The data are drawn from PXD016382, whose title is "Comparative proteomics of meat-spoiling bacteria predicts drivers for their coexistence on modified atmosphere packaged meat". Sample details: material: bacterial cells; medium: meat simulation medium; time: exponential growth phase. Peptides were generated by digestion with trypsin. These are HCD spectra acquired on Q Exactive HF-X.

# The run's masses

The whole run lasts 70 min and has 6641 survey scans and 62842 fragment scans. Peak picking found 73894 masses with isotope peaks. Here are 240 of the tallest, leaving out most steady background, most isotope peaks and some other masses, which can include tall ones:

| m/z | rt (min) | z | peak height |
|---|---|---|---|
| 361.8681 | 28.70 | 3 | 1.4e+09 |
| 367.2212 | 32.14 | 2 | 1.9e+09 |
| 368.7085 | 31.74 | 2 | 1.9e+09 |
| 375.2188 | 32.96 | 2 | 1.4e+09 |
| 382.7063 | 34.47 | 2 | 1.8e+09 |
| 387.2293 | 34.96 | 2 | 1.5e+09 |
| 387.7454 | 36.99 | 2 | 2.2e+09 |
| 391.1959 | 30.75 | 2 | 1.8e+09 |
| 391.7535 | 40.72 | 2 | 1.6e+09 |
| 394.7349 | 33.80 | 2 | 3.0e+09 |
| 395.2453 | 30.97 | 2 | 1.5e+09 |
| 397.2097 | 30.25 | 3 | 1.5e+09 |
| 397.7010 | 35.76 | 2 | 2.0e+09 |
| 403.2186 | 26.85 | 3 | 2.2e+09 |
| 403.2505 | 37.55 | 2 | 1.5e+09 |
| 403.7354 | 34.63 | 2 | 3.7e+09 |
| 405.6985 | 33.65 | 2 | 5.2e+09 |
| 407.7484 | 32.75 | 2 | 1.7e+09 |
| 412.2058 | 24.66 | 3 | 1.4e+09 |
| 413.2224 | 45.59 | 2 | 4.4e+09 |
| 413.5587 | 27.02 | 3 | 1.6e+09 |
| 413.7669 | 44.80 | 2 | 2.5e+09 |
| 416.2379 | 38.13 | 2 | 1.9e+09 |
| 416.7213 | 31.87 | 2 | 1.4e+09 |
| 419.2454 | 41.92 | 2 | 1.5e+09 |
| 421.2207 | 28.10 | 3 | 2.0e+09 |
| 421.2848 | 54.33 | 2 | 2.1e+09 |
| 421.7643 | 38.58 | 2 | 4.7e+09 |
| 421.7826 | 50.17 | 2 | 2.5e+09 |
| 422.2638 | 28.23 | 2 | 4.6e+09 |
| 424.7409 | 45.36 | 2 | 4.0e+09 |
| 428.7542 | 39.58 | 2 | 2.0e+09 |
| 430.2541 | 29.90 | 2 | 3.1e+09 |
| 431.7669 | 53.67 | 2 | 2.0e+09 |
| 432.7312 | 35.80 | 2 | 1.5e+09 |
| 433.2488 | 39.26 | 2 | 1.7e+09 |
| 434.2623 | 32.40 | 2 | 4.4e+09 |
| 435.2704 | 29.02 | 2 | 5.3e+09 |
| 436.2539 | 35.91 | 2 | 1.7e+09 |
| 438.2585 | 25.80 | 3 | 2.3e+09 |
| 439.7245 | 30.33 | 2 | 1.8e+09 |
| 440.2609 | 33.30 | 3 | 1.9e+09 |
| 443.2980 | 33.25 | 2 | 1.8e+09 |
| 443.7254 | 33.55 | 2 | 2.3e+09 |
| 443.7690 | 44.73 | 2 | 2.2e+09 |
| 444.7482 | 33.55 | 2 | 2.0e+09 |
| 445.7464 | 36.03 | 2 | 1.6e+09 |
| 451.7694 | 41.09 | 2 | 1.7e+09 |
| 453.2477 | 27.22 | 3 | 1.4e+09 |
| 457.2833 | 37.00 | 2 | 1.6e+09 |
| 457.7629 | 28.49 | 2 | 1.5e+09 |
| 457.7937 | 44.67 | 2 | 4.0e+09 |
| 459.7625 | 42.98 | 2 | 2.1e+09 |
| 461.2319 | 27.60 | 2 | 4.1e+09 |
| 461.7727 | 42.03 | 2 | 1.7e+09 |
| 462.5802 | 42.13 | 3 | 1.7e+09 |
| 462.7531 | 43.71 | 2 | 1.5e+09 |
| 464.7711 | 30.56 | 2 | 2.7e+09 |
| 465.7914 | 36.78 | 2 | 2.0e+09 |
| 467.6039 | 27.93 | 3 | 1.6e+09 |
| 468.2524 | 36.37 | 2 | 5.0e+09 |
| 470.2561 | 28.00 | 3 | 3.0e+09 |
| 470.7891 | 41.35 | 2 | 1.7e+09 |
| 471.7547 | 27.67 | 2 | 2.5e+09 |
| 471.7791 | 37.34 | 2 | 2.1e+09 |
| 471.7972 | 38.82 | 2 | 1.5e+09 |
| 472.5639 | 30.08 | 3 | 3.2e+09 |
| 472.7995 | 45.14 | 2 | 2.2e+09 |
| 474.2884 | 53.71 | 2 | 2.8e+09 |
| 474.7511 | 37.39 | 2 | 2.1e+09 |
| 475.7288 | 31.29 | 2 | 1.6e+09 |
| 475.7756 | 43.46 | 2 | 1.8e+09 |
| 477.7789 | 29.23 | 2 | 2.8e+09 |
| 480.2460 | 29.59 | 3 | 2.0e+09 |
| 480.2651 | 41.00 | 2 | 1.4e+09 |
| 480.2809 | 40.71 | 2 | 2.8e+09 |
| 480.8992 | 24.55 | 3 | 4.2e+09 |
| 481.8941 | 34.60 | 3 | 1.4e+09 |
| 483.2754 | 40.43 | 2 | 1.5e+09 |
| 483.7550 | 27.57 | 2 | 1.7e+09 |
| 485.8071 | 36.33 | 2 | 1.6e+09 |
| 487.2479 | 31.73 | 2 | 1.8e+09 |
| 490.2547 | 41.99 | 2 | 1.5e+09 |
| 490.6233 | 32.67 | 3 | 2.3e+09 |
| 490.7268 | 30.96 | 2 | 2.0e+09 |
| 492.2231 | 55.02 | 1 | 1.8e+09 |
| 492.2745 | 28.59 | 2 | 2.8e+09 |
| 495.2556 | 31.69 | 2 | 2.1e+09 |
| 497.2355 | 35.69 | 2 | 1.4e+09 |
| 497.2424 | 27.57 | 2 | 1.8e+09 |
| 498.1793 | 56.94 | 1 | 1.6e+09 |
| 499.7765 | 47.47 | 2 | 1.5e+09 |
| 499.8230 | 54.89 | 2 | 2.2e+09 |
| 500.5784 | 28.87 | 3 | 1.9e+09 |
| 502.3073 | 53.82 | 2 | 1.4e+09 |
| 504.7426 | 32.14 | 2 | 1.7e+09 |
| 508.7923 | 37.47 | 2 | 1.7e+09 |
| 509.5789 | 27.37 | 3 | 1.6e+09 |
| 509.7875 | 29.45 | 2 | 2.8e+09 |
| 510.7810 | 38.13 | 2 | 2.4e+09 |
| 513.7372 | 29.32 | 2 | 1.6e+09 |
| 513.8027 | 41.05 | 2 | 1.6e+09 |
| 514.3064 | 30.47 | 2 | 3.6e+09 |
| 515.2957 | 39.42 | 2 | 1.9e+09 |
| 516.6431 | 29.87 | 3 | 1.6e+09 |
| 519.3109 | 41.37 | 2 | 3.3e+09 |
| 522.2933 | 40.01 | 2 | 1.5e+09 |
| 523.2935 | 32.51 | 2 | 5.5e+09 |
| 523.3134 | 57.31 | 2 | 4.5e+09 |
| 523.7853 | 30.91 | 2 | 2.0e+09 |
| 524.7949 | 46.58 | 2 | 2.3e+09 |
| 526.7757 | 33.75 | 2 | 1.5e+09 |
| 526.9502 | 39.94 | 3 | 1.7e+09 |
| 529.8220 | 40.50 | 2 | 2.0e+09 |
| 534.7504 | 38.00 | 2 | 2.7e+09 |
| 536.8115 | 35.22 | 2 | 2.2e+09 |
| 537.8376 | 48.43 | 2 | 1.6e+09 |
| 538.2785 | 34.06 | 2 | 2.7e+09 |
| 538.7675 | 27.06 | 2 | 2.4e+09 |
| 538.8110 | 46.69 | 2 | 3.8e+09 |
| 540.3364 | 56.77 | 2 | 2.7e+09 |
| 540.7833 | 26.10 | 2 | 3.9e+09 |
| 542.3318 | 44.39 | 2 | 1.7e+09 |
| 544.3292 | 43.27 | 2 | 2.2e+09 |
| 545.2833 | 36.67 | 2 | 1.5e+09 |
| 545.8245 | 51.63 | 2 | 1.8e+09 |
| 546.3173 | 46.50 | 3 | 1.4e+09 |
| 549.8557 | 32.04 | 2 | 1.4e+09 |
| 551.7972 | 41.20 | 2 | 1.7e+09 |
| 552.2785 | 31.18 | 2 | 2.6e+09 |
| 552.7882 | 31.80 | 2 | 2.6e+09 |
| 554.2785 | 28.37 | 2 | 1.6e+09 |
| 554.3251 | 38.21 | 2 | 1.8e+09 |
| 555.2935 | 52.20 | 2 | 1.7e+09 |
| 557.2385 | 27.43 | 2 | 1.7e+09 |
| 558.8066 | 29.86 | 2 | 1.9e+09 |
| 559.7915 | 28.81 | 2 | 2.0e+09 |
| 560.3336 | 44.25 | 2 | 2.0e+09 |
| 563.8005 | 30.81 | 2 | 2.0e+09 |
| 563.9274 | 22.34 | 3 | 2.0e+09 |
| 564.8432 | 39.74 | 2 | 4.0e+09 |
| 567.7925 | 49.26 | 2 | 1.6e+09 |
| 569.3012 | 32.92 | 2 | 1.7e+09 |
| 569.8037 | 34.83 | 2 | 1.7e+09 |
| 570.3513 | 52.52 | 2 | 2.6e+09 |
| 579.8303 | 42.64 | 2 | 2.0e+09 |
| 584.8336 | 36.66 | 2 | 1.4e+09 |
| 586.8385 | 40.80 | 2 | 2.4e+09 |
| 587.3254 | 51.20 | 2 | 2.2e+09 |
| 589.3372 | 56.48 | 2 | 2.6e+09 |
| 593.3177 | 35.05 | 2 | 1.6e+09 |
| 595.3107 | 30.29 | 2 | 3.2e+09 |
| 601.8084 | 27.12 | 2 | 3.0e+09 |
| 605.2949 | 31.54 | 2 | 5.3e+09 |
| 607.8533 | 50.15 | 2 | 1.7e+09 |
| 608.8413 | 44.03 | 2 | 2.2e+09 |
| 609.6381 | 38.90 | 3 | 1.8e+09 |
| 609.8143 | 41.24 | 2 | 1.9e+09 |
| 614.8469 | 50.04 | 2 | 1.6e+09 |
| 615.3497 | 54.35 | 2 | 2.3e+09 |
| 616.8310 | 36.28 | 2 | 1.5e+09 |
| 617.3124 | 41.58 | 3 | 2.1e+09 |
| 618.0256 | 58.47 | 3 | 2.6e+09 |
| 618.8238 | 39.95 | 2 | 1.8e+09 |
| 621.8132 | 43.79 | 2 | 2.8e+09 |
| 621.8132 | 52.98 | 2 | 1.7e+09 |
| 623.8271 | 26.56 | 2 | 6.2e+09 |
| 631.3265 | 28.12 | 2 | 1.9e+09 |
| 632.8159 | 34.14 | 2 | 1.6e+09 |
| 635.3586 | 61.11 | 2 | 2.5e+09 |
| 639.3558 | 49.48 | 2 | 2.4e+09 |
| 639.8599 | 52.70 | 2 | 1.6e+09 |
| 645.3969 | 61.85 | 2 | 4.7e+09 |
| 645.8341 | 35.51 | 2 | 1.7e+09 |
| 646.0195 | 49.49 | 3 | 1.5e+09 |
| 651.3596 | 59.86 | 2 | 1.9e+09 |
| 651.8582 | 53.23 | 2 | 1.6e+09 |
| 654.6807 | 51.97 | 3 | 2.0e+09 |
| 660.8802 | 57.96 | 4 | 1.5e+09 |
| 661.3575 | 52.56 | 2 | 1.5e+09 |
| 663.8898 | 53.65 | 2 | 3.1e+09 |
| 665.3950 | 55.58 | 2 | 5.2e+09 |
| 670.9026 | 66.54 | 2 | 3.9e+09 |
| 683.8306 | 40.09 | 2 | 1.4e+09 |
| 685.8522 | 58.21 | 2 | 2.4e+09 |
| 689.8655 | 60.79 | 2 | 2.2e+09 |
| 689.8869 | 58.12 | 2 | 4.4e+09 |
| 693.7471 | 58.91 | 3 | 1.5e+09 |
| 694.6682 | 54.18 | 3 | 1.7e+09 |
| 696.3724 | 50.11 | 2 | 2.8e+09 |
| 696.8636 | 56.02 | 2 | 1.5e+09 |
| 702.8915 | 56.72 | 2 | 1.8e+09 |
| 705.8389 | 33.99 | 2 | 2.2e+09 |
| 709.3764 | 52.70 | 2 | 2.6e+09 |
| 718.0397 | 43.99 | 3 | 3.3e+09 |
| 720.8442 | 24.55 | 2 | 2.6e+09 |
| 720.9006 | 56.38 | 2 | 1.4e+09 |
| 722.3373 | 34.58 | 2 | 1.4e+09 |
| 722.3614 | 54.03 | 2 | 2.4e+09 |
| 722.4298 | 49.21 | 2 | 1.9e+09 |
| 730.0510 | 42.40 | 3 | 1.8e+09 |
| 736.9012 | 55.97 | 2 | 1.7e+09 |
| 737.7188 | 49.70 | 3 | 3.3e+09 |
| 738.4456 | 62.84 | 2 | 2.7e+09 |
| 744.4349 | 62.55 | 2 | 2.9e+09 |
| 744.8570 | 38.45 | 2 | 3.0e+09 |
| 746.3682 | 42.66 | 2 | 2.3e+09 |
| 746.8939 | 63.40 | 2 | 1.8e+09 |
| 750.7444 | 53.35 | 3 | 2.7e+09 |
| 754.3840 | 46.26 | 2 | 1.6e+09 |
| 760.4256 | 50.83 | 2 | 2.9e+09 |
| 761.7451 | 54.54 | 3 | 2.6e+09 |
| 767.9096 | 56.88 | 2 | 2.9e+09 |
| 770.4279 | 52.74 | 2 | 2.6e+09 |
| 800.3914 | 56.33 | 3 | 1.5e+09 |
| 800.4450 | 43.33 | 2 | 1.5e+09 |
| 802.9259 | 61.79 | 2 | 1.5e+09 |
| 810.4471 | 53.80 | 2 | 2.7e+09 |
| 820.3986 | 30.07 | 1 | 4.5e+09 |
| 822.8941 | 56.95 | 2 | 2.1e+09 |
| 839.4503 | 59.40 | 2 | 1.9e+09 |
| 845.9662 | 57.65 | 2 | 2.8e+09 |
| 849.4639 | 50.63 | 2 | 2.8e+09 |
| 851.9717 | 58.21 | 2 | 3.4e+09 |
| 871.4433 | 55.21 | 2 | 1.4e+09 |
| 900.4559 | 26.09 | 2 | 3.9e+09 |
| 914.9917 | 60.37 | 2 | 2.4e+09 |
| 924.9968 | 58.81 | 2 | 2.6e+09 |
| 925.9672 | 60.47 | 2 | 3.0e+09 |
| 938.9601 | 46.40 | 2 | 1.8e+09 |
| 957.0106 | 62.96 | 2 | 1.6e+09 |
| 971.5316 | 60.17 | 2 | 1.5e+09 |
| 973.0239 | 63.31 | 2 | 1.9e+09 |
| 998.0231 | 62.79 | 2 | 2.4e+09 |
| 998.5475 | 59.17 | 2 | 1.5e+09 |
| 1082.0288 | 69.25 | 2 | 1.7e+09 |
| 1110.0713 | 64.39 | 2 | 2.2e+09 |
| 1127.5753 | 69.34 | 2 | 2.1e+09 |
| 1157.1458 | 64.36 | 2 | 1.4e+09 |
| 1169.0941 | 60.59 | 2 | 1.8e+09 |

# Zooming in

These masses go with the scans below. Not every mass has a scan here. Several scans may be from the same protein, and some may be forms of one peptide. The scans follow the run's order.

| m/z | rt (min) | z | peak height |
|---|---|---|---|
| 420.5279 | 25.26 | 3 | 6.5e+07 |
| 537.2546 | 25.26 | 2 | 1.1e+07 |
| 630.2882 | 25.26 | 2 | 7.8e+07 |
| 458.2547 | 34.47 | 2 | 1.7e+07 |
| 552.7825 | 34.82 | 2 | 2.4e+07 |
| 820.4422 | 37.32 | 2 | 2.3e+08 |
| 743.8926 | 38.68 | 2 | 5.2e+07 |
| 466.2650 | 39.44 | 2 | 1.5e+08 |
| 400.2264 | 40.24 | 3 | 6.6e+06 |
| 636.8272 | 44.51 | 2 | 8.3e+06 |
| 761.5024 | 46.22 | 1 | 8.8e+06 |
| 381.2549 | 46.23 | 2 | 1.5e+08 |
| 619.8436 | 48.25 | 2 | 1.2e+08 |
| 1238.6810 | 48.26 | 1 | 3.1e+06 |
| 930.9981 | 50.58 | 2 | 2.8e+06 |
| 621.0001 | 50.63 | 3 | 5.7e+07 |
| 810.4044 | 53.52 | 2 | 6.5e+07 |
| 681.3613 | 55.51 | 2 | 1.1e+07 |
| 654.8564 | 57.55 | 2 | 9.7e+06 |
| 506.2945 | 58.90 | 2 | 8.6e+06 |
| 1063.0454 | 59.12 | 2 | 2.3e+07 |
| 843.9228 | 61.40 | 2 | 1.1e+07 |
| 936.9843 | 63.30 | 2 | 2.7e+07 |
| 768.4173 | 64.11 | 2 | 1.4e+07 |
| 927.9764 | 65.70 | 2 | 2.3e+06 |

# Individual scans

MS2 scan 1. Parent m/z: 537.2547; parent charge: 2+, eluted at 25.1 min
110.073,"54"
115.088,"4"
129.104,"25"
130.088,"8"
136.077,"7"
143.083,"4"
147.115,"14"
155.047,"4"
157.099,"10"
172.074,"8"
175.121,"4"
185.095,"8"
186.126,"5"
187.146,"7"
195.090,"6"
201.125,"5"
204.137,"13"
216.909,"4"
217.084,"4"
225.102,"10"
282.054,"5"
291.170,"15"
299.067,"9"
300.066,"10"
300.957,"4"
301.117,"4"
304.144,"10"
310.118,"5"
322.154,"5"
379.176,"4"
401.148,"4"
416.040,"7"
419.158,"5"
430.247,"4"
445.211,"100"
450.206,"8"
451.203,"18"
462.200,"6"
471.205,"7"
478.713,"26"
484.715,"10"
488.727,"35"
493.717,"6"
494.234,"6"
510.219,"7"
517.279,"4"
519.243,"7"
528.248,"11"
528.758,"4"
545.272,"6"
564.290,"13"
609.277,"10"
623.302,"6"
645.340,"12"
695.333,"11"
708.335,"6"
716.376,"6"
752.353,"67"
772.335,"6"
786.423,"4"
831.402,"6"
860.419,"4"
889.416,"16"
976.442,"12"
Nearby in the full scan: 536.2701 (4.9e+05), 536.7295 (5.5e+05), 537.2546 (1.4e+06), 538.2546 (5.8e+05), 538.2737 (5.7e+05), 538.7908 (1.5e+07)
Best candidate: PSHGMIC(+57.02)SGK - 0.99
Labelled peaks: 110.073 (Imm-H), 129.104 (y1-H2O), 130.088 (y1-NH3), 147.115 (y1), 157.099 (a2), 185.095 (b2), 186.126 (y2-H2O), 195.090 (internal HG), 204.137 (y2), 225.102 (internal SH), 291.170 (y3), 304.144 (b3-H2O), 322.154 (b3), 379.176 (b4), 445.211 (y8(2+)), 451.203 (y4), 488.727 (y9(2+)), 510.219 (b5), 528.248 (precursor-H2O(2+)), 564.290 (y5), 623.302 (b6), 695.333 (y6), 752.353 (y7), 889.416 (y8), 976.442 (y9)

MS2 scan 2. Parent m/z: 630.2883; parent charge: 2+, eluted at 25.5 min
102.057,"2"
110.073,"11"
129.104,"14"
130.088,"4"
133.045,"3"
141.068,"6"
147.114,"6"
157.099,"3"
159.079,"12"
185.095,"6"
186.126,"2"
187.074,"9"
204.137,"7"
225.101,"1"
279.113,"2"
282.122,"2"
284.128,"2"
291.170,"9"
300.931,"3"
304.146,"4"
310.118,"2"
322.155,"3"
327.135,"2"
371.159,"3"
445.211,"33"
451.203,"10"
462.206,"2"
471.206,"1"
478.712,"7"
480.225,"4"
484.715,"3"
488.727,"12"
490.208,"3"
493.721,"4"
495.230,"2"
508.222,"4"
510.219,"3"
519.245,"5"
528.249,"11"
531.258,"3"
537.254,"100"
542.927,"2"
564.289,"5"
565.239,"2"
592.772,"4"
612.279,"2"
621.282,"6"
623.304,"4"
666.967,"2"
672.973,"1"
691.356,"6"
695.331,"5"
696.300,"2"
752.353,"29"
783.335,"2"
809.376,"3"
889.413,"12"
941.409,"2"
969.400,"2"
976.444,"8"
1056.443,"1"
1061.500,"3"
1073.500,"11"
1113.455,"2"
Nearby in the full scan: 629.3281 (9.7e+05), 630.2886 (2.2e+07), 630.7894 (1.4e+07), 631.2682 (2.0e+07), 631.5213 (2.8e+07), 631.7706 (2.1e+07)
Against scan 1, the neutral mass is about 186.07 Da heavier. The two peak together, so the shorter may have broken off the longer in the ion source. Shared peaks include scan 1's y4, y5, y6, y7, y8, y8(2+), y9 and y9(2+). Moved by the same mass: that scan's b2 to 371.159 (b4 here), b3 to 508.222 (b5 here), b4 to 565.239 (b6 here), b6 to 809.376 (b8 here).
Best candidate: GEPSHGMIC(+57.02)SGK - 0.99
Labelled peaks: 102.057 (Imm-E), 110.073 (Imm-H), 129.104 (y1-H2O), 130.088 (y1-NH3), 133.045 (Imm-C(cam)), 147.114 (y1), 157.099 (internal PS-CO), 159.079 (a2), 185.095 (internal PS), 186.126 (y2-H2O), 187.074 (b2), 204.137 (y2), 225.101 (internal SH), 282.122 (internal SHG), 284.128 (b3), 291.170 (y3), 304.146 (internal PSH-H2O), 322.155 (internal PSH), 371.159 (b4), 445.211 (y8(2+)), 451.203 (y4), 480.225 (a5), 488.727 (y9(2+)), 490.208 (b5-H2O), 508.222 (b5), 510.219 (internal PSHGM), 528.249 (y10-H2O(2+)), 537.254 (y10(2+)), 564.289 (y5), 565.239 (b6), 592.772 (y11-H2O(2+)), 621.282 (precursor-H2O(2+)), 623.304 (internal PSHGMI), 695.331 (y6), 752.353 (y7), 809.376 (b8), 889.413 (y8), 941.409 (a9), 969.400 (b9), 976.444 (y9), 1056.443 (b10), 1073.500 (y10), 1113.455 (b11)

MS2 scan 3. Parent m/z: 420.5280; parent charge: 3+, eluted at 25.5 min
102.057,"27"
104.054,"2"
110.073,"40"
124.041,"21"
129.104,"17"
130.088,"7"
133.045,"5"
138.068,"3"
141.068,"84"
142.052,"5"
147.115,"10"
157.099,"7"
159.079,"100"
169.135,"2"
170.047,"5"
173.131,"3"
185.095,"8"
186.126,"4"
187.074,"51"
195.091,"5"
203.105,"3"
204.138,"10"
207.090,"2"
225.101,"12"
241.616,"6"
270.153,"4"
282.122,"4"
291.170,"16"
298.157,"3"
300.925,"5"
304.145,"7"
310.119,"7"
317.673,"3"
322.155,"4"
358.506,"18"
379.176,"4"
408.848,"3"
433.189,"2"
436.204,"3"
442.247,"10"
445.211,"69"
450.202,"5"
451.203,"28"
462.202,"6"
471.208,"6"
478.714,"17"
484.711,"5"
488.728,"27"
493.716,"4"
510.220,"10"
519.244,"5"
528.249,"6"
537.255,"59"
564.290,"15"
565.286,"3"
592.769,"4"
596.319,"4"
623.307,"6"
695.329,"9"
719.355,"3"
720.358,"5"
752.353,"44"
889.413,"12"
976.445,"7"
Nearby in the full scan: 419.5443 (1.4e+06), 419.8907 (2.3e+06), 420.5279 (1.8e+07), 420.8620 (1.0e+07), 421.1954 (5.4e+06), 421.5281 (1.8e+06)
Same neutral mass as scan 2, at another charge and at about the same time. Recurring here: scan 2's y5, y6, y7, y8, y8(2+), y9, y9(2+) and y10(2+).
Best candidate: GEPSHGMIC(+57.02)SGK - 0.99
Labelled peaks: 102.057 (Imm-E), 104.054 (Imm-M), 110.073 (Imm-H), 129.104 (y1-H2O), 130.088 (y1-NH3), 133.045 (Imm-C(cam)), 147.115 (y1), 157.099 (internal PS-CO), 159.079 (a2), 185.095 (internal PS), 186.126 (y2-H2O), 187.074 (b2), 195.091 (internal HG), 204.138 (y2), 207.090 (internal SH-H2O), 225.101 (internal SH), 282.122 (internal SHG), 291.170 (y3), 304.145 (internal PSH-H2O), 322.155 (internal PSH), 358.506 (y10(3+)), 379.176 (internal PSHG), 433.189 (y4-H2O), 436.204 (y8-H2O(2+)), 445.211 (y8(2+)), 451.203 (y4), 488.728 (y9(2+)), 510.220 (internal PSHGM), 528.249 (y10-H2O(2+)), 537.255 (y10(2+)), 564.290 (y5), 592.769 (y11-H2O(2+)), 623.307 (internal PSHGMI), 695.329 (y6), 752.353 (y7), 889.413 (y8), 976.445 (y9)

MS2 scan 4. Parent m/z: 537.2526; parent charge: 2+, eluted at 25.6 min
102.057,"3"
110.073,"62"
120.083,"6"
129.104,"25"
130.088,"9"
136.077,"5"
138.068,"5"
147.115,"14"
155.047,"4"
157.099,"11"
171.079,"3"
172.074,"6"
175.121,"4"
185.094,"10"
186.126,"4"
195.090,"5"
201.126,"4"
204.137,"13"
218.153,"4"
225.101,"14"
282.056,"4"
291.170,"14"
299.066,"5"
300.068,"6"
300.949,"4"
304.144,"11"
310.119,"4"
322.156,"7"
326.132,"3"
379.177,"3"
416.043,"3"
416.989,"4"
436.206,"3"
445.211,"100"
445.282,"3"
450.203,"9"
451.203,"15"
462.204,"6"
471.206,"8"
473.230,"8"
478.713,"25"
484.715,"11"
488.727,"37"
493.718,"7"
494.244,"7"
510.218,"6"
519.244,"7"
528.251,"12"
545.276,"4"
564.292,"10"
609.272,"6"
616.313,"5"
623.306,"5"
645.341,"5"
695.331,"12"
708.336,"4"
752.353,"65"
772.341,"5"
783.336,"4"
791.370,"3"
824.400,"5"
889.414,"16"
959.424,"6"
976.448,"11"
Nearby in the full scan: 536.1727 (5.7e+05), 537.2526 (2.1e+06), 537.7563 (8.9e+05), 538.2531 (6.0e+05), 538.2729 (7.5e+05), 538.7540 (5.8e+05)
The same precursor as scan 1 and at about the same time. The peaks in common include scan 1's y4, y5, y6, y7, y8, y8(2+), y9 and y9(2+).
Best candidate: PSHGMIC(+57.02)SGK - 0.99
Labelled peaks: 110.073 (Imm-H), 129.104 (y1-H2O), 130.088 (y1-NH3), 147.115 (y1), 157.099 (a2), 185.094 (b2), 186.126 (y2-H2O), 195.090 (internal HG), 204.137 (y2), 225.101 (internal SH), 291.170 (y3), 304.144 (b3-H2O), 322.156 (b3), 326.132 (internal HGM), 379.177 (b4), 436.206 (y8-H2O(2+)), 445.211 (y8(2+)), 451.203 (y4), 488.727 (y9(2+)), 510.218 (b5), 528.251 (precursor-H2O(2+)), 564.292 (y5), 623.306 (b6), 695.331 (y6), 752.353 (y7), 783.336 (b7), 889.414 (y8), 959.424 (y9-NH3), 976.448 (y9)

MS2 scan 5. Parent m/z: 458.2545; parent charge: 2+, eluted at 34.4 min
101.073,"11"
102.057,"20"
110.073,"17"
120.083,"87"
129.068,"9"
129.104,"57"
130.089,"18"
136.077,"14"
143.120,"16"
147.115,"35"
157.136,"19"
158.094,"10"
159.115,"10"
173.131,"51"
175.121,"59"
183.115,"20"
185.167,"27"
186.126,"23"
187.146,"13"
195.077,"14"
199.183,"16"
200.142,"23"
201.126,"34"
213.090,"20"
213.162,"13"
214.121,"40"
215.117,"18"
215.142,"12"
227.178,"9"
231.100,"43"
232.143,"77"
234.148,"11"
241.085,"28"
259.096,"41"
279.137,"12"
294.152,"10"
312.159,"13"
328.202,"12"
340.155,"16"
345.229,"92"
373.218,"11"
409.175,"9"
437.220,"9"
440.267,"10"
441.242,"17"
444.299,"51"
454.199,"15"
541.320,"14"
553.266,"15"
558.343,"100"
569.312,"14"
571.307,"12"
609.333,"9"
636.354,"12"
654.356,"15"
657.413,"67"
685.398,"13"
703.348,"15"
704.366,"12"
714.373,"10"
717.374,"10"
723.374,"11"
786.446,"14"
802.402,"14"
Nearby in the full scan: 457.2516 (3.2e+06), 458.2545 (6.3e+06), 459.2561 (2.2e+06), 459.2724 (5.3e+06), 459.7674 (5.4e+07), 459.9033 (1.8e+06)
Best candidate: EEVNVIGR - 0.99
Labelled peaks: 102.057 (a1), 158.094 (y1-NH3), 175.121 (y1), 185.167 (internal VI-CO), 186.126 (internal VN-CO), 213.162 (internal VI), 214.121 (internal VN), 215.117 (y2-NH3), 231.100 (a2), 232.143 (y2), 241.085 (b2-H2O), 259.096 (b2), 328.202 (y3-NH3), 340.155 (b3-H2O), 345.229 (y3), 444.299 (y4), 454.199 (b4-H2O), 541.320 (y5-NH3), 553.266 (b5-H2O), 558.343 (y5), 657.413 (y6), 723.374 (b7-H2O)

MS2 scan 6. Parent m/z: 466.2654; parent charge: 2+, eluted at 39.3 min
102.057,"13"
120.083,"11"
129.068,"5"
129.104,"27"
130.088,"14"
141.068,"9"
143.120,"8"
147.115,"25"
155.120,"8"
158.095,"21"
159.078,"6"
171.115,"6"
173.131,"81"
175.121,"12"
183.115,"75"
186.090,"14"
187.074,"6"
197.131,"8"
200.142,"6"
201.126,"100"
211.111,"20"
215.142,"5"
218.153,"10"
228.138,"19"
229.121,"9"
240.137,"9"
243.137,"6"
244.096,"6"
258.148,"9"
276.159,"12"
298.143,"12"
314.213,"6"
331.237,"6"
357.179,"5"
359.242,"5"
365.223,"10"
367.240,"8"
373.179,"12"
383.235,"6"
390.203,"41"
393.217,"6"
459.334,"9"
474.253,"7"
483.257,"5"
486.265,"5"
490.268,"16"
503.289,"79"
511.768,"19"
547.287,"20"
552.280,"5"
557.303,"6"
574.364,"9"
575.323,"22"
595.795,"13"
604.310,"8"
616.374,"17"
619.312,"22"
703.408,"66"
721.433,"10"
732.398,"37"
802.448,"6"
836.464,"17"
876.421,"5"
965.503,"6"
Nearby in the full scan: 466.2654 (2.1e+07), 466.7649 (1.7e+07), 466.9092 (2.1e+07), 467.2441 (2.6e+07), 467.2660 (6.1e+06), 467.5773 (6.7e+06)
Best candidate: EVSLLNEK - 0.99
Labelled peaks: 102.057 (a1), 129.104 (y1-H2O), 130.088 (y1-NH3), 147.115 (y1), 200.142 (internal LN-CO), 201.126 (a2), 211.111 (b2-H2O), 228.138 (internal LN), 229.121 (b2), 244.096 (internal NE), 258.148 (y2-H2O), 276.159 (y2), 298.143 (b3-H2O), 314.213 (internal SLL), 357.179 (internal LNE), 373.179 (y3-NH3), 390.203 (y3), 486.265 (y4-NH3), 503.289 (y4), 616.374 (y5), 703.408 (y6)

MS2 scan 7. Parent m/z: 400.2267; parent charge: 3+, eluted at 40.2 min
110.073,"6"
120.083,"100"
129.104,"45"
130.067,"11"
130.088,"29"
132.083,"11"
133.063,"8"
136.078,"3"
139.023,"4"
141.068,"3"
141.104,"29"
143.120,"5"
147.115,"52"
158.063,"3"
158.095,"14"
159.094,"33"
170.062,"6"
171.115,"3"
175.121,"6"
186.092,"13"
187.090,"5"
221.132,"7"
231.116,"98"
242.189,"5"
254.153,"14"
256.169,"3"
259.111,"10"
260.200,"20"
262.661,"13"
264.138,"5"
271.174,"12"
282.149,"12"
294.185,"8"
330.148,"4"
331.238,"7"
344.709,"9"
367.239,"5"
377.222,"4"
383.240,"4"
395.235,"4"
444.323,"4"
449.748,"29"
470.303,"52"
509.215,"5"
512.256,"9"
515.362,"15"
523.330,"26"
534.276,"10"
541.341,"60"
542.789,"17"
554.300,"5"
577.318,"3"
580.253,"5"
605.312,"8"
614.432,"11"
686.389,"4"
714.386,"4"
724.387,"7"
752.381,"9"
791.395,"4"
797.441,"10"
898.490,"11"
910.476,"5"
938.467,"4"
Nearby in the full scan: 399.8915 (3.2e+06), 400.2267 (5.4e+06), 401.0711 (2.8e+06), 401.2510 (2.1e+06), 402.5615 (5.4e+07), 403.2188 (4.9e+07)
Best candidate: IWTSRPYFK picked at isotope +1 - 0.99
Labelled peaks: 120.083 (Imm-F), 129.104 (y1-H2O), 130.088 (y1-NH3), 136.078 (Imm-Y), 147.115 (y1), 159.094 (Imm-W), 294.185 (y2), 449.748 (y7(2+)), 534.276 (y8-NH3(2+)), 542.789 (y8(2+)), 554.300 (y4), 724.387 (b6-NH3), 797.441 (y6), 898.490 (y7)

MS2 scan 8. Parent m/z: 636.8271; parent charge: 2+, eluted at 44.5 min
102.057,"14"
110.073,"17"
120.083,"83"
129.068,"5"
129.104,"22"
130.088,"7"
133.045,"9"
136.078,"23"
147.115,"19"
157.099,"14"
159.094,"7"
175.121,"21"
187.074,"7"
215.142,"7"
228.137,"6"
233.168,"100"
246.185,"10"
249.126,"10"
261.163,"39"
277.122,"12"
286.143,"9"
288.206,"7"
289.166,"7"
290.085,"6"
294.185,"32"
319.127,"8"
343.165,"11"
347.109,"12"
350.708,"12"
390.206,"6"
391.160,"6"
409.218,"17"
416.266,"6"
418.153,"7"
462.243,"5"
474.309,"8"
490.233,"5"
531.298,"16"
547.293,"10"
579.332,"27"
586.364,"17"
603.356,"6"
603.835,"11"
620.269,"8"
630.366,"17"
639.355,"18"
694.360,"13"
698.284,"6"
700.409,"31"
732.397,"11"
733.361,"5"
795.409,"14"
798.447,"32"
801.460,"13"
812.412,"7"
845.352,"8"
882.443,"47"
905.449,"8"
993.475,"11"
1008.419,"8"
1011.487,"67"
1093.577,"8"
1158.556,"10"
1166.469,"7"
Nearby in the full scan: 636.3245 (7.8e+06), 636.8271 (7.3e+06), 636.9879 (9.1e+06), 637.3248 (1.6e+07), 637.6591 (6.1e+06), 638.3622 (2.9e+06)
Best candidate: LFESTDYQIR picked at isotope +1 - 0.99
Labelled peaks: 102.057 (Imm-E), 120.083 (Imm-F), 136.078 (Imm-Y), 175.121 (y1), 233.168 (a2), 249.126 (internal FE-CO), 261.163 (b2), 277.122 (internal FE), 288.206 (y2), 390.206 (b3), 416.266 (y3), 579.332 (y4), 694.360 (y5), 795.409 (y6), 882.443 (y7), 993.475 (y8-H2O), 1011.487 (y8), 1158.556 (y9)

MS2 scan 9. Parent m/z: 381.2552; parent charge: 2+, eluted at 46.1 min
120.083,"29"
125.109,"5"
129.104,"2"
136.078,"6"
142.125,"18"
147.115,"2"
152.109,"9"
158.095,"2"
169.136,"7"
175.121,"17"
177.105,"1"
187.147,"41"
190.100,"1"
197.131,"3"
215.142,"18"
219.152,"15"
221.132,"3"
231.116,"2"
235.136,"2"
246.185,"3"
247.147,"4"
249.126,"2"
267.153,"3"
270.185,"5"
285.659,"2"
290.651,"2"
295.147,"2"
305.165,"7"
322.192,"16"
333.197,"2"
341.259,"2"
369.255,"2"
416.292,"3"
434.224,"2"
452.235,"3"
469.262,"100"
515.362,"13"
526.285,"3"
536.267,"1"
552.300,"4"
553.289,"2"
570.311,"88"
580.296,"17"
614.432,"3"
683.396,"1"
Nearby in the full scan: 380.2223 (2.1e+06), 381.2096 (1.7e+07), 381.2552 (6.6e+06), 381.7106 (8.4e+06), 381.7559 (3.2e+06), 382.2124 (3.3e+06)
Best candidate: FVVGLVK - 0.99
Labelled peaks: 120.083 (Imm-F), 129.104 (y1-H2O), 147.115 (y1), 219.152 (a2), 246.185 (y2), 247.147 (b2), 341.259 (y3-H2O), 416.292 (y4), 515.362 (y5), 614.432 (y6)

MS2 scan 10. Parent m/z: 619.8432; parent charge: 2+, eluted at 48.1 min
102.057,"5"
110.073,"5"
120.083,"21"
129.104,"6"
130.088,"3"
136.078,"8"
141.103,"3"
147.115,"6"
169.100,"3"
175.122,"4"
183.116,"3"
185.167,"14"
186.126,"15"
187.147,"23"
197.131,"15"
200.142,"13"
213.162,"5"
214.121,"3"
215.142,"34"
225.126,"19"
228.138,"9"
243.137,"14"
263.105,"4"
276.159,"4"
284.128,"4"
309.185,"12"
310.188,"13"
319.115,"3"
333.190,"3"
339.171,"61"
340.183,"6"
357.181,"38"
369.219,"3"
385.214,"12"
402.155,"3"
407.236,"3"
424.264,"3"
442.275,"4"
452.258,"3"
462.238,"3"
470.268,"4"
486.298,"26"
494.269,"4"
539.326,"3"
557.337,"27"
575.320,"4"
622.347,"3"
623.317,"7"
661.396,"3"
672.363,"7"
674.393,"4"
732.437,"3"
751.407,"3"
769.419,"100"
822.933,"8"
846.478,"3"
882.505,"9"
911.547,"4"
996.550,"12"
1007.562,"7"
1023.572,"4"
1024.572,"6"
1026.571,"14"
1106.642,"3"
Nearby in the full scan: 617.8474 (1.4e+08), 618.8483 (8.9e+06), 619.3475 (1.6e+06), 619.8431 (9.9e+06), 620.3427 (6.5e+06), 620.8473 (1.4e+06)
Best candidate: ELNLPDAPLEK - 0.99
Labelled peaks: 102.057 (a1), 129.104 (y1-H2O), 130.088 (y1-NH3), 141.103 (internal AP-CO), 147.115 (y1), 169.100 (internal AP), 200.142 (internal LN-CO), 215.142 (a2), 225.126 (b2-H2O), 228.138 (internal LN), 243.137 (b2), 276.159 (y2), 284.128 (internal PDA), 339.171 (b3-H2O), 357.181 (b3), 385.214 (y7(2+)), 442.275 (a4), 452.258 (b4-H2O), 470.268 (b4), 486.298 (y4), 494.269 (internal PDAPL), 539.326 (y5-H2O), 557.337 (y5), 623.317 (internal PDAPLE), 672.363 (y6), 751.407 (y7-H2O), 769.419 (y7), 882.505 (y8), 996.550 (y9)
Probable second peptide in the scan: TLSEGQHVSFVVLEGTR (3+, m/z 620.34): 175.122 (y1), 333.190 (y3), 462.238 (y4), 575.320 (y5), 674.393 (y6), 1007.562 (y9), 1106.642 (y10)

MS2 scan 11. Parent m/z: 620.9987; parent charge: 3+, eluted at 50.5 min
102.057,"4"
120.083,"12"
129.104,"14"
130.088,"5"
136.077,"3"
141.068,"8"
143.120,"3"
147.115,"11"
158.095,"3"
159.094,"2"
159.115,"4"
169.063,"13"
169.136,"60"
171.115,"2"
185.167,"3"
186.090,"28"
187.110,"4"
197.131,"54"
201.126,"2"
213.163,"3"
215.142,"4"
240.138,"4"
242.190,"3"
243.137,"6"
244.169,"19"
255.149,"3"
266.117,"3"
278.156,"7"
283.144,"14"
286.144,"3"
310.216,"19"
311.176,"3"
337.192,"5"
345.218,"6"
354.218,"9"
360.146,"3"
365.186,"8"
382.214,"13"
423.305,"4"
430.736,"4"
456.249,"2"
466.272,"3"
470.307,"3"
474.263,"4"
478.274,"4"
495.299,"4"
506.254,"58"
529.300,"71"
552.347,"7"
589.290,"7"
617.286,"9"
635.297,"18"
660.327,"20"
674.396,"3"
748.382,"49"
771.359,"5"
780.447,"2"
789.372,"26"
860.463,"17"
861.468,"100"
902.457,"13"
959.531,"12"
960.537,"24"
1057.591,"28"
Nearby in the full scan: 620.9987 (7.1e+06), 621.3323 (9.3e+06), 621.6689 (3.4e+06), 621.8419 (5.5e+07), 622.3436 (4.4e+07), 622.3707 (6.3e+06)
Best candidate: LKEVGFADVLEADETPK - 0.99
Labelled peaks: 102.057 (Imm-E), 120.083 (Imm-F), 129.104 (y1-H2O), 130.088 (y1-NH3), 147.115 (y1), 242.190 (b2), 244.169 (y2), 286.144 (y5-H2O(2+)), 345.218 (y3), 430.736 (b8(2+)), 456.249 (y4-H2O), 470.307 (b4), 474.263 (y4), 589.290 (y5), 660.327 (y6), 674.396 (b6), 771.359 (y7-H2O), 789.372 (y7), 860.463 (b8), 902.457 (y8), 959.531 (b9)
Probable second peptide in the scan: ANPVILEPMMK (2+, m/z 621.84): 186.090 (b2), 278.156 (y2), 283.144 (b3), 382.214 (b4), 495.299 (b5), 506.254 (y4), 635.297 (y5), 748.382 (y6), 861.468 (y7), 960.537 (y8), 1057.591 (y9)

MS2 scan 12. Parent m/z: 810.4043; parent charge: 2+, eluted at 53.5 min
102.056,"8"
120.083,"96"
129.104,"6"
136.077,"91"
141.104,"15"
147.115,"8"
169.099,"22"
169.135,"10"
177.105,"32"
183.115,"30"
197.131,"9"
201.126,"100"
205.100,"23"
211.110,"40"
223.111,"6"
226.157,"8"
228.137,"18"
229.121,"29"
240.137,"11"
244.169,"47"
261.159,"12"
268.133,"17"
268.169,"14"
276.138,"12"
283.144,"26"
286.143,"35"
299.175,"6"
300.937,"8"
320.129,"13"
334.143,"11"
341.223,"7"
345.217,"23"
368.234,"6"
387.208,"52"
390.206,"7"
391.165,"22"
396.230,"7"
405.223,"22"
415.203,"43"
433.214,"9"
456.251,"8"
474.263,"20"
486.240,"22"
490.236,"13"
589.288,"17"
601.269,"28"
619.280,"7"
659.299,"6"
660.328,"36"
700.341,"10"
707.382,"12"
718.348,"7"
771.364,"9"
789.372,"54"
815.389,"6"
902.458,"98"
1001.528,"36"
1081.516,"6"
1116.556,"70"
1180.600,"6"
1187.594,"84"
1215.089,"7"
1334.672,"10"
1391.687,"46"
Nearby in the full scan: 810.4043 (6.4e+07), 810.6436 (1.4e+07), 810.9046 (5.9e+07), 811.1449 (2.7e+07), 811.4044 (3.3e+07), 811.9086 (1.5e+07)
Against scan 11, this peptide measures about 241.18 Da lighter. Recurring here: that scan's y1, y2, y3, y4, y5, y6, y7 and y8. Moved by the same mass: that scan's b4 to 229.121 (b2 here), b6 to 433.214 (b4 here), b8 to 619.280 (b6 here), b9 to 718.348 (b7 here).
Best candidate: EVGFADVLEADETPK - 0.99
Labelled peaks: 102.056 (a1), 120.083 (Imm-F), 129.104 (y1-H2O), 147.115 (y1), 177.105 (internal GF-CO), 201.126 (a2), 205.100 (internal GF), 211.110 (b2-H2O), 226.157 (y2-H2O), 229.121 (b2), 244.169 (y2), 268.133 (b3-H2O), 276.138 (internal GFA), 286.143 (b3), 334.143 (internal FAD), 345.217 (y3), 391.165 (internal GFAD), 415.203 (b4-H2O), 433.214 (b4), 456.251 (y4-H2O), 474.263 (y4), 486.240 (b5-H2O), 589.288 (y5), 601.269 (b6-H2O), 619.280 (b6), 660.328 (y6), 700.341 (b7-H2O), 718.348 (b7), 771.364 (y7-H2O), 789.372 (y7), 902.458 (y8), 1001.528 (y9), 1116.556 (y10), 1187.594 (y11), 1334.672 (y12), 1391.687 (y13)

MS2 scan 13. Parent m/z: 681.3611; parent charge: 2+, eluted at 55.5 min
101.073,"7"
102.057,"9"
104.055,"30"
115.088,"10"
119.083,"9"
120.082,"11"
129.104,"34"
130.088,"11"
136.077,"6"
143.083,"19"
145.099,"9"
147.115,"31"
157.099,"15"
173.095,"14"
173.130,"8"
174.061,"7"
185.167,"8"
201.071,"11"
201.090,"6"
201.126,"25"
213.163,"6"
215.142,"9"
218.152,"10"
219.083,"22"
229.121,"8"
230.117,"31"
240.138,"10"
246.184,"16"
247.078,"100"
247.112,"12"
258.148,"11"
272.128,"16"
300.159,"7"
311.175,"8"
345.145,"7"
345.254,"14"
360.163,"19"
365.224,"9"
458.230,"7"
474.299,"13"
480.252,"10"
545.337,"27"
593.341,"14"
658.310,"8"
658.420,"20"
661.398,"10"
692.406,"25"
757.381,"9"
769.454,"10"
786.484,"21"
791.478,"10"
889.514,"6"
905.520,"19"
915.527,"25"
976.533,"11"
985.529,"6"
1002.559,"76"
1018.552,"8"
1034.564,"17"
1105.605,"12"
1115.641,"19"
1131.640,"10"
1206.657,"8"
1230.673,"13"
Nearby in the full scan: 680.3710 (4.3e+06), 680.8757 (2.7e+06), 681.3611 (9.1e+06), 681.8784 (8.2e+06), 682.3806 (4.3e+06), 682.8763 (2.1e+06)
Best candidate: MDISEQLAEVVK - 0.99
Labelled peaks: 101.073 (Imm-Q), 102.057 (Imm-E), 104.055 (Imm-M), 129.104 (y1-H2O), 130.088 (y1-NH3), 147.115 (y1), 173.095 (internal AE-CO), 173.130 (internal IS-CO), 201.090 (internal AE), 201.126 (internal IS), 219.083 (a2), 229.121 (internal DI), 246.184 (y2), 247.078 (b2), 300.159 (internal AEV), 345.145 (internal SEQ), 345.254 (y3), 360.163 (b3), 458.230 (internal ISEQ), 474.299 (y4), 545.337 (y5), 658.420 (y6), 769.454 (y7-NH3), 786.484 (y7), 915.527 (y8), 985.529 (y9-NH3), 1002.559 (y9), 1115.641 (y10), 1230.673 (y11)

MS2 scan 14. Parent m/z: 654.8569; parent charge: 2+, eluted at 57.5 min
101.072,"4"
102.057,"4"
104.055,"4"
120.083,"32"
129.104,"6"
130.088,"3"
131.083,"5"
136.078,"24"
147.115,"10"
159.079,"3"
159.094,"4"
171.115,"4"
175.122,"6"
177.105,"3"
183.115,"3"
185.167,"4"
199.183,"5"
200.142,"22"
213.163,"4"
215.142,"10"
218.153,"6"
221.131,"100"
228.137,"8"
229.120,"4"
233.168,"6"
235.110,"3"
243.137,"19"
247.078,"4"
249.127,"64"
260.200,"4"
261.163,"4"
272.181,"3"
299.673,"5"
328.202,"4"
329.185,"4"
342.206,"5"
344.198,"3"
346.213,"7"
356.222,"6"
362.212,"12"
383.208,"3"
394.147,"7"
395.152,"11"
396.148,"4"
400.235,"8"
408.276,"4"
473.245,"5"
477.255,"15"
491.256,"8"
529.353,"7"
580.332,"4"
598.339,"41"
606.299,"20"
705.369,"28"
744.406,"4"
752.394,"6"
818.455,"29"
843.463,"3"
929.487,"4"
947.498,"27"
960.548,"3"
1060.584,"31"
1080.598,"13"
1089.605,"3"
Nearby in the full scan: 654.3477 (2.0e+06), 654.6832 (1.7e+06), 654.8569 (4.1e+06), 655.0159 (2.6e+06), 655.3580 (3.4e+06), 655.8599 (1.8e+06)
Best candidate: TFLELVEMQAK - 0.99
Labelled peaks: 101.072 (Imm-Q), 102.057 (Imm-E), 104.055 (Imm-M), 120.083 (Imm-F), 129.104 (y1-H2O), 130.088 (y1-NH3), 147.115 (y1), 185.167 (internal LV-CO), 200.142 (y2-H2O), 213.163 (internal LV), 215.142 (internal LE-CO), 218.153 (y2), 221.131 (a2), 229.120 (internal VE), 233.168 (internal FL-CO), 243.137 (internal LE), 249.127 (b2), 261.163 (internal FL), 328.202 (y3-H2O), 329.185 (y3-NH3), 342.206 (internal ELV), 344.198 (b3-H2O), 346.213 (y3), 356.222 (internal LEL), 362.212 (b3), 473.245 (b4-H2O), 477.255 (y4), 491.256 (b4), 606.299 (y5), 705.369 (y6), 818.455 (y7), 929.487 (y8-H2O), 947.498 (y8), 1060.584 (y9)

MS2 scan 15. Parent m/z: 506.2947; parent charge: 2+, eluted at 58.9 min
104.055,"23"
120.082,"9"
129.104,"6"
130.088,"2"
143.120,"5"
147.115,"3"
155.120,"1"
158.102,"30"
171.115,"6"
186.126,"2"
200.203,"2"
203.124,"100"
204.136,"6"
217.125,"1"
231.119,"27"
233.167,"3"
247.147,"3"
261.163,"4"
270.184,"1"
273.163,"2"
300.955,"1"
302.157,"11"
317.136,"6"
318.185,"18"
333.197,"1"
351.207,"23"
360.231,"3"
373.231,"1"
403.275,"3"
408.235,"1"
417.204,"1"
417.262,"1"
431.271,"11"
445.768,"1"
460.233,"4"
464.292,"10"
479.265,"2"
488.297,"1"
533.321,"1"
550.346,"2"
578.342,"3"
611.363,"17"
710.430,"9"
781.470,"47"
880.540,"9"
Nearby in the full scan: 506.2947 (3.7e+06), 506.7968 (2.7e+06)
Best candidate: MVAVFLFGK - 0.99
Labelled peaks: 104.055 (Imm-M), 120.082 (Imm-F), 129.104 (y1-H2O), 130.088 (y1-NH3), 143.120 (internal VA-CO), 147.115 (y1), 171.115 (internal VA), 186.126 (y2-H2O), 203.124 (a2), 204.136 (y2), 231.119 (b2), 233.167 (internal FL-CO), 247.147 (internal VF), 261.163 (internal FL), 270.184 (internal VAV), 302.157 (b3), 318.185 (internal AVF), 333.197 (y3-H2O), 351.207 (y3), 360.231 (internal VFL), 408.235 (internal FLF), 431.271 (internal AVFL), 464.292 (y4), 611.363 (y5), 710.430 (y6), 781.470 (y7), 880.540 (y8)

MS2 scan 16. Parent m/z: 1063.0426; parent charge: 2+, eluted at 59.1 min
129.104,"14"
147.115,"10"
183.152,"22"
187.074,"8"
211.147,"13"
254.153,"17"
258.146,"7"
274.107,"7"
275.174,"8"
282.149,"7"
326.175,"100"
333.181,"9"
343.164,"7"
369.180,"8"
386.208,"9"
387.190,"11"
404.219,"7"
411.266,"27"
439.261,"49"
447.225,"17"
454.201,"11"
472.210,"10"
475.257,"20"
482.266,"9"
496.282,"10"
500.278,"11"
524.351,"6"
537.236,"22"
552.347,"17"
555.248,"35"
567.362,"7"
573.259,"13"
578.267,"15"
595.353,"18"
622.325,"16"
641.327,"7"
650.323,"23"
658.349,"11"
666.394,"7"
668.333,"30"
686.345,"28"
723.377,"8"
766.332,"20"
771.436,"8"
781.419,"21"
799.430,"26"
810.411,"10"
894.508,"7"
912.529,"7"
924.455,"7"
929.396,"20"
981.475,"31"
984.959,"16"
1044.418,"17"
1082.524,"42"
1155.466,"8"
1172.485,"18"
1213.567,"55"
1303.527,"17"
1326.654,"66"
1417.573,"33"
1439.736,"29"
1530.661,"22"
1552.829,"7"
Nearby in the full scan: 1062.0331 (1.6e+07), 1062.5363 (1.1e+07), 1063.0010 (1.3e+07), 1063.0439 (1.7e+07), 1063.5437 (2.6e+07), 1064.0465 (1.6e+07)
Best candidate: EGIGDTLIIMTGNSTFAEQK - 0.99
Labelled peaks: 129.104 (y1-H2O), 147.115 (y1), 187.074 (b2), 258.146 (y2-NH3), 274.107 (internal GDT), 275.174 (y2), 282.149 (b3-H2O), 343.164 (internal GIGD), 386.208 (y3-H2O), 387.190 (y3-NH3), 404.219 (y3), 454.201 (b5-H2O), 472.210 (b5), 475.257 (y4), 555.248 (b6-H2O), 573.259 (b6), 622.325 (y5), 658.349 (a7), 668.333 (b7-H2O), 686.345 (b7), 723.377 (y6), 771.436 (a8), 781.419 (b8-H2O), 799.430 (b8), 810.411 (y7), 894.508 (b9-H2O), 924.455 (y8), 981.475 (y9), 1082.524 (y10), 1213.567 (y11), 1326.654 (y12), 1439.736 (y13), 1552.829 (y14)
Probable second peptide in the scan: GVPLDIINMQDYGMMNGEK (2+, m/z 1063.01): 254.153 (b3), 333.181 (y3), 447.225 (y4), 482.266 (b5), 578.267 (y5), 595.353 (b6), 766.332 (y7), 929.396 (y8), 1172.485 (y10), 1303.527 (y11), 1417.573 (y12), 1530.661 (y13)

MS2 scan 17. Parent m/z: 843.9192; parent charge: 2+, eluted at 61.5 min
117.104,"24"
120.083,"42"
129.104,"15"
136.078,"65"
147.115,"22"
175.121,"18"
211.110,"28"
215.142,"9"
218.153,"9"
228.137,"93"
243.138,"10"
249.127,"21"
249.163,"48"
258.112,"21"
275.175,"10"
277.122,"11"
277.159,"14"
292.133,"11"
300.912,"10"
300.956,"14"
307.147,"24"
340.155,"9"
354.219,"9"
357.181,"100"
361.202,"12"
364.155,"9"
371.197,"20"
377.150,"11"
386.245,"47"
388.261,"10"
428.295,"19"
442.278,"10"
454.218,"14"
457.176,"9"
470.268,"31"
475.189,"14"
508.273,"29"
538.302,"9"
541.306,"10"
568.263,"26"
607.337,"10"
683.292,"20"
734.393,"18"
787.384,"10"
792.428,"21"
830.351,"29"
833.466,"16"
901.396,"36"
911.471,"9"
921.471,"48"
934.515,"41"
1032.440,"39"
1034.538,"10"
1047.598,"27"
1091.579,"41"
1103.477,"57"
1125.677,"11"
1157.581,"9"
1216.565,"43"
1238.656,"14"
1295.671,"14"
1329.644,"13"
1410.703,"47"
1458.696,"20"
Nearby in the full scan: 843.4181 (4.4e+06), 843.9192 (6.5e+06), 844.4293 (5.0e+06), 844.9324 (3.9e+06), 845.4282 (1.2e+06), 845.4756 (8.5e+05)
Best candidate: VQEILAMAFDNFC(+57.02)K picked at isotope +1 - 0.99
Labelled peaks: 120.083 (Imm-F), 129.104 (y1-H2O), 147.115 (y1), 211.110 (b2-NH3), 215.142 (internal EI-CO), 228.137 (b2), 243.138 (internal EI), 258.112 (internal QE), 307.147 (y2), 340.155 (b3-NH3), 357.181 (b3), 371.197 (internal QEI), 377.150 (internal FDN), 454.218 (y3), 470.268 (b4), 568.263 (y4), 683.292 (y5), 830.351 (y6), 901.396 (y7), 1032.440 (y8), 1103.477 (y9), 1216.565 (y10), 1329.644 (y11), 1458.696 (y12)

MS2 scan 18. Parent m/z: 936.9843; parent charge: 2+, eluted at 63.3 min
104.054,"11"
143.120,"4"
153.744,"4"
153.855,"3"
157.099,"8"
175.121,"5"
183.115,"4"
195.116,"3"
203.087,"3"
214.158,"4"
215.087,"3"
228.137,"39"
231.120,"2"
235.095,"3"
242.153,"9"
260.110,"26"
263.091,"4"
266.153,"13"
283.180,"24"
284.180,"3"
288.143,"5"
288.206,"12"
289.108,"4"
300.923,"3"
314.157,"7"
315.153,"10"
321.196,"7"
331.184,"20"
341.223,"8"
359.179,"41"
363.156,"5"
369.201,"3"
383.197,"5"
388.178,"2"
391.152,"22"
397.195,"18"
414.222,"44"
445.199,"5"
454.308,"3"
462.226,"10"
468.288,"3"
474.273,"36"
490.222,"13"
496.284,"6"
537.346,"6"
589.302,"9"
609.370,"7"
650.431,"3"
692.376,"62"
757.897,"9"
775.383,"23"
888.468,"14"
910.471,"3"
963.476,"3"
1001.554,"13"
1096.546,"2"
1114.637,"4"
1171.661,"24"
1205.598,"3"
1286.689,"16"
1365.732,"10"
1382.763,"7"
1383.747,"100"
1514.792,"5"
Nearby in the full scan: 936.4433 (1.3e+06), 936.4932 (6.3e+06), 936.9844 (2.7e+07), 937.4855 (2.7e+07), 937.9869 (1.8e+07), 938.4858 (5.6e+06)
Best candidate: VGAMMPN(+0.98)GLLIWDGELR - 0.98
Labelled peaks: 104.054 (Imm-M), 157.099 (b2), 175.121 (y1), 203.087 (internal AM), 228.137 (b3), 235.095 (internal MM-CO), 260.110 (internal GAM), 263.091 (internal MM), 288.206 (y2), 331.184 (a4), 359.179 (b4), 383.197 (internal PN(+0.98)GL), 391.152 (internal GAMM), 462.226 (a5), 474.273 (y4), 490.222 (b5), 496.284 (internal PN(+0.98)GLL), 589.302 (y5), 609.370 (internal PN(+0.98)GLLI), 692.376 (y12(2+)), 757.897 (y13(2+)), 775.383 (y6), 888.468 (y7), 1001.554 (y8), 1114.637 (y9), 1171.661 (y10), 1286.689 (y11), 1365.732 (y12-H2O), 1383.747 (y12), 1514.792 (y13)

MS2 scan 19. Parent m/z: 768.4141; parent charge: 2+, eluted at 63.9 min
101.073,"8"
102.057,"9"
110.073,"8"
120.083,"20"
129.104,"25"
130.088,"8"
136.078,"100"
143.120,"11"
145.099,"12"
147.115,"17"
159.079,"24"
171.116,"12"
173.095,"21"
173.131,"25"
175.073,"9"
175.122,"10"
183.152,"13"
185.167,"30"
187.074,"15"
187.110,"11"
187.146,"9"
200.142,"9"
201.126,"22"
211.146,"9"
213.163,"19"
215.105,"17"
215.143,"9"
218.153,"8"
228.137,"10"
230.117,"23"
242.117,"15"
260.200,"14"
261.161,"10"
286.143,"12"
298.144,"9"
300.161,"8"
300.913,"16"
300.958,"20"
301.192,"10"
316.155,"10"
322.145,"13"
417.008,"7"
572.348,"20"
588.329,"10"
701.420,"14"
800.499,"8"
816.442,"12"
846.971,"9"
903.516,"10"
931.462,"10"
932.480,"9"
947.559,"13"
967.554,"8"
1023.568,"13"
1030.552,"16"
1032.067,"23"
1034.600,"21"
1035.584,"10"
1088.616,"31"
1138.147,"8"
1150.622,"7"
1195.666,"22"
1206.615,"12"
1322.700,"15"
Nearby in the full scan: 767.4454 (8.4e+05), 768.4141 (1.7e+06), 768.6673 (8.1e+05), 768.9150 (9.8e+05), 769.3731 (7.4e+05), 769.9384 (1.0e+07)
Best candidate: DADSLSFLQEIVAK - 0.90
Labelled peaks: 101.073 (Imm-Q), 102.057 (Imm-E), 120.083 (Imm-F), 129.104 (y1-H2O), 130.088 (y1-NH3), 147.115 (y1), 159.079 (a2), 187.074 (b2), 200.142 (y2-H2O), 201.126 (y2-NH3), 218.153 (y2), 800.499 (y7), 947.559 (y8), 1034.600 (y9)
Probable second peptide in the scan: TGYSTAVDVLEQLRPQAPIVDDILHYR (4+, m/z 768.17): 175.122 (y1), 322.145 (b3), 588.329 (y4), 701.420 (y5), 816.442 (y6)

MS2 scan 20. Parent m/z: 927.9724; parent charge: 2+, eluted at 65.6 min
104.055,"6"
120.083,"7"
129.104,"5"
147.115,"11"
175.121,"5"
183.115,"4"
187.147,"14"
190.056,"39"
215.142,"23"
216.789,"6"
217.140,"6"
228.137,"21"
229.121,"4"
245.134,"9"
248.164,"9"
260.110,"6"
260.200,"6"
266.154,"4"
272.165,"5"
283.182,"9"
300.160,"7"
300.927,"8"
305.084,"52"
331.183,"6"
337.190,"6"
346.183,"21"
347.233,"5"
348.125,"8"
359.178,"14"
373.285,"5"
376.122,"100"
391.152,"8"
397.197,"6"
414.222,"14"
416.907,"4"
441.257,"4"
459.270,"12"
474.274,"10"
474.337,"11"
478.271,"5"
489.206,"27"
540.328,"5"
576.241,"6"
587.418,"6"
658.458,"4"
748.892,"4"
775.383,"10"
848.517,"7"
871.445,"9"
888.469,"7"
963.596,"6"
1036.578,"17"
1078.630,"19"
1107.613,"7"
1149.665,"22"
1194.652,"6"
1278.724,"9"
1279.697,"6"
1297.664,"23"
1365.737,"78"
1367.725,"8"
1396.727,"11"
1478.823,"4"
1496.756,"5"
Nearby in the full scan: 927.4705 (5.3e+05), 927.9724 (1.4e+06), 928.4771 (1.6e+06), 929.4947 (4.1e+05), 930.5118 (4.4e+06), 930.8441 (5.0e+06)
Best candidate: VGAMMPN(-17.03)GLLIWDGELR - 0.40
Labelled peaks: 104.055 (Imm-M), 129.104 (a2), 175.121 (y1), 228.137 (b3), 260.110 (internal GAM), 300.160 (internal GEL), 331.183 (a4), 359.178 (b4), 391.152 (internal GAMM), 474.274 (y4), 478.271 (internal PN(-17.03)GLL), 748.892 (y13(2+)), 775.383 (y6), 871.445 (y7-NH3), 888.469 (y7), 1365.737 (y12)

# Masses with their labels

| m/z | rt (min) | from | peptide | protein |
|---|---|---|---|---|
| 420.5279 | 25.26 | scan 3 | GEPSHGMIC(+57.02)SGK | DUF4479 and tRNA-binding domain-containing protein (A0AAW9JXQ9) |
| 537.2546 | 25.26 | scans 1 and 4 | PSHGMIC(+57.02)SGK | DUF4479 and tRNA-binding domain-containing protein (A0AAW9JXQ9) |
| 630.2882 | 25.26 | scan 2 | GEPSHGMIC(+57.02)SGK | DUF4479 and tRNA-binding domain-containing protein (A0AAW9JXQ9) |
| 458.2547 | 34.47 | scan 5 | EEVNVIGR | Prenyltransferase (A0AAW9JU10) |
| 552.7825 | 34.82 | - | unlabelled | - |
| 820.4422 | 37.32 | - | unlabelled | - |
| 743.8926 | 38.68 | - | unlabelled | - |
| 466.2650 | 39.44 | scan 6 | EVSLLNEK | DUF4479 and tRNA-binding domain-containing protein (A0AAW9JXQ9) |
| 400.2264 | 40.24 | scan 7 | IWTSRPYFK picked at isotope +1 | DNA alkylation repair protein (A0AAW9K6R6) |
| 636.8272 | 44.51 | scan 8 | LFESTDYQIR picked at isotope +1 | DNA alkylation repair protein (A0AAW9K6R6) |
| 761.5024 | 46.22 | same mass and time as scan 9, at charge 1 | FVVGLVK | DUF4479 and tRNA-binding domain-containing protein (A0AAW9JXQ9) |
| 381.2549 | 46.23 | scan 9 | FVVGLVK | DUF4479 and tRNA-binding domain-containing protein (A0AAW9JXQ9) |
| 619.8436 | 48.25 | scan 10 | ELNLPDAPLEK | DUF4479 and tRNA-binding domain-containing protein (A0AAW9JXQ9) |
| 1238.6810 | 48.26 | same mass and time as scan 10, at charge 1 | ELNLPDAPLEK | DUF4479 and tRNA-binding domain-containing protein (A0AAW9JXQ9) |
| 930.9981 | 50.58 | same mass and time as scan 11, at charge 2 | LKEVGFADVLEADETPK | DUF4479 and tRNA-binding domain-containing protein (A0AAW9JXQ9) |
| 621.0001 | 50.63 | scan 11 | LKEVGFADVLEADETPK | DUF4479 and tRNA-binding domain-containing protein (A0AAW9JXQ9) |
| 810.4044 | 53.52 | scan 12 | EVGFADVLEADETPK | DUF4479 and tRNA-binding domain-containing protein (A0AAW9JXQ9) |
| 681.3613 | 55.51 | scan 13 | MDISEQLAEVVK | DNA alkylation repair protein (A0AAW9K6R6) |
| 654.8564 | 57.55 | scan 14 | TFLELVEMQAK | Prenyltransferase (A0AAW9JU10) |
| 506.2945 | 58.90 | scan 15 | MVAVFLFGK | DNA alkylation repair protein (A0AAW9K6R6) |
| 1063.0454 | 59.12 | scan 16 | EGIGDTLIIMTGNSTFAEQK | DUF4479 and tRNA-binding domain-containing protein (A0AAW9JXQ9) |
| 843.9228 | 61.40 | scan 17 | VQEILAMAFDNFC(+57.02)K picked at isotope +1 | DNA alkylation repair protein (A0AAW9K6R6) |
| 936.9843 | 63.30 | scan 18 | VGAMMPN(+0.98)GLLIWDGELR | DUF4479 and tRNA-binding domain-containing protein (A0AAW9JXQ9) |
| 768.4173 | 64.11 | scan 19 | DADSLSFLQEIVAK | DNA alkylation repair protein (A0AAW9K6R6) |
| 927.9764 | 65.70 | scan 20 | VGAMMPN(-17.03)GLLIWDGELR (only a guess) | DUF4479 and tRNA-binding domain-containing protein (A0AAW9JXQ9), if the peptide is right |

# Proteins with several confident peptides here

- Scans 1, 2, 3, 4, 6, 9, 10, 11, 12, 16 and 18: 9 peptides of DUF4479 and tRNA-binding domain-containing protein (RAK27_15670, A0AAW9JXQ9). These scans cover residues 8-27, 71-102 and 146-185 of its 204 residues. Scan 20 may belong here too.
- Scans 5 and 14: 2 peptides of Prenyltransferase (RAK27_00705, A0AAW9JU10). These scans cover residues 5-15 and 75-82 of its 302 residues.
- Scans 7, 8, 13, 15, 17 and 19: 6 peptides of DNA alkylation repair protein (RAK27_09790, A0AAW9K6R6). These scans cover residues 1-12, 43-61, 66-79, 85-98 and 130-138 of its 208 residues.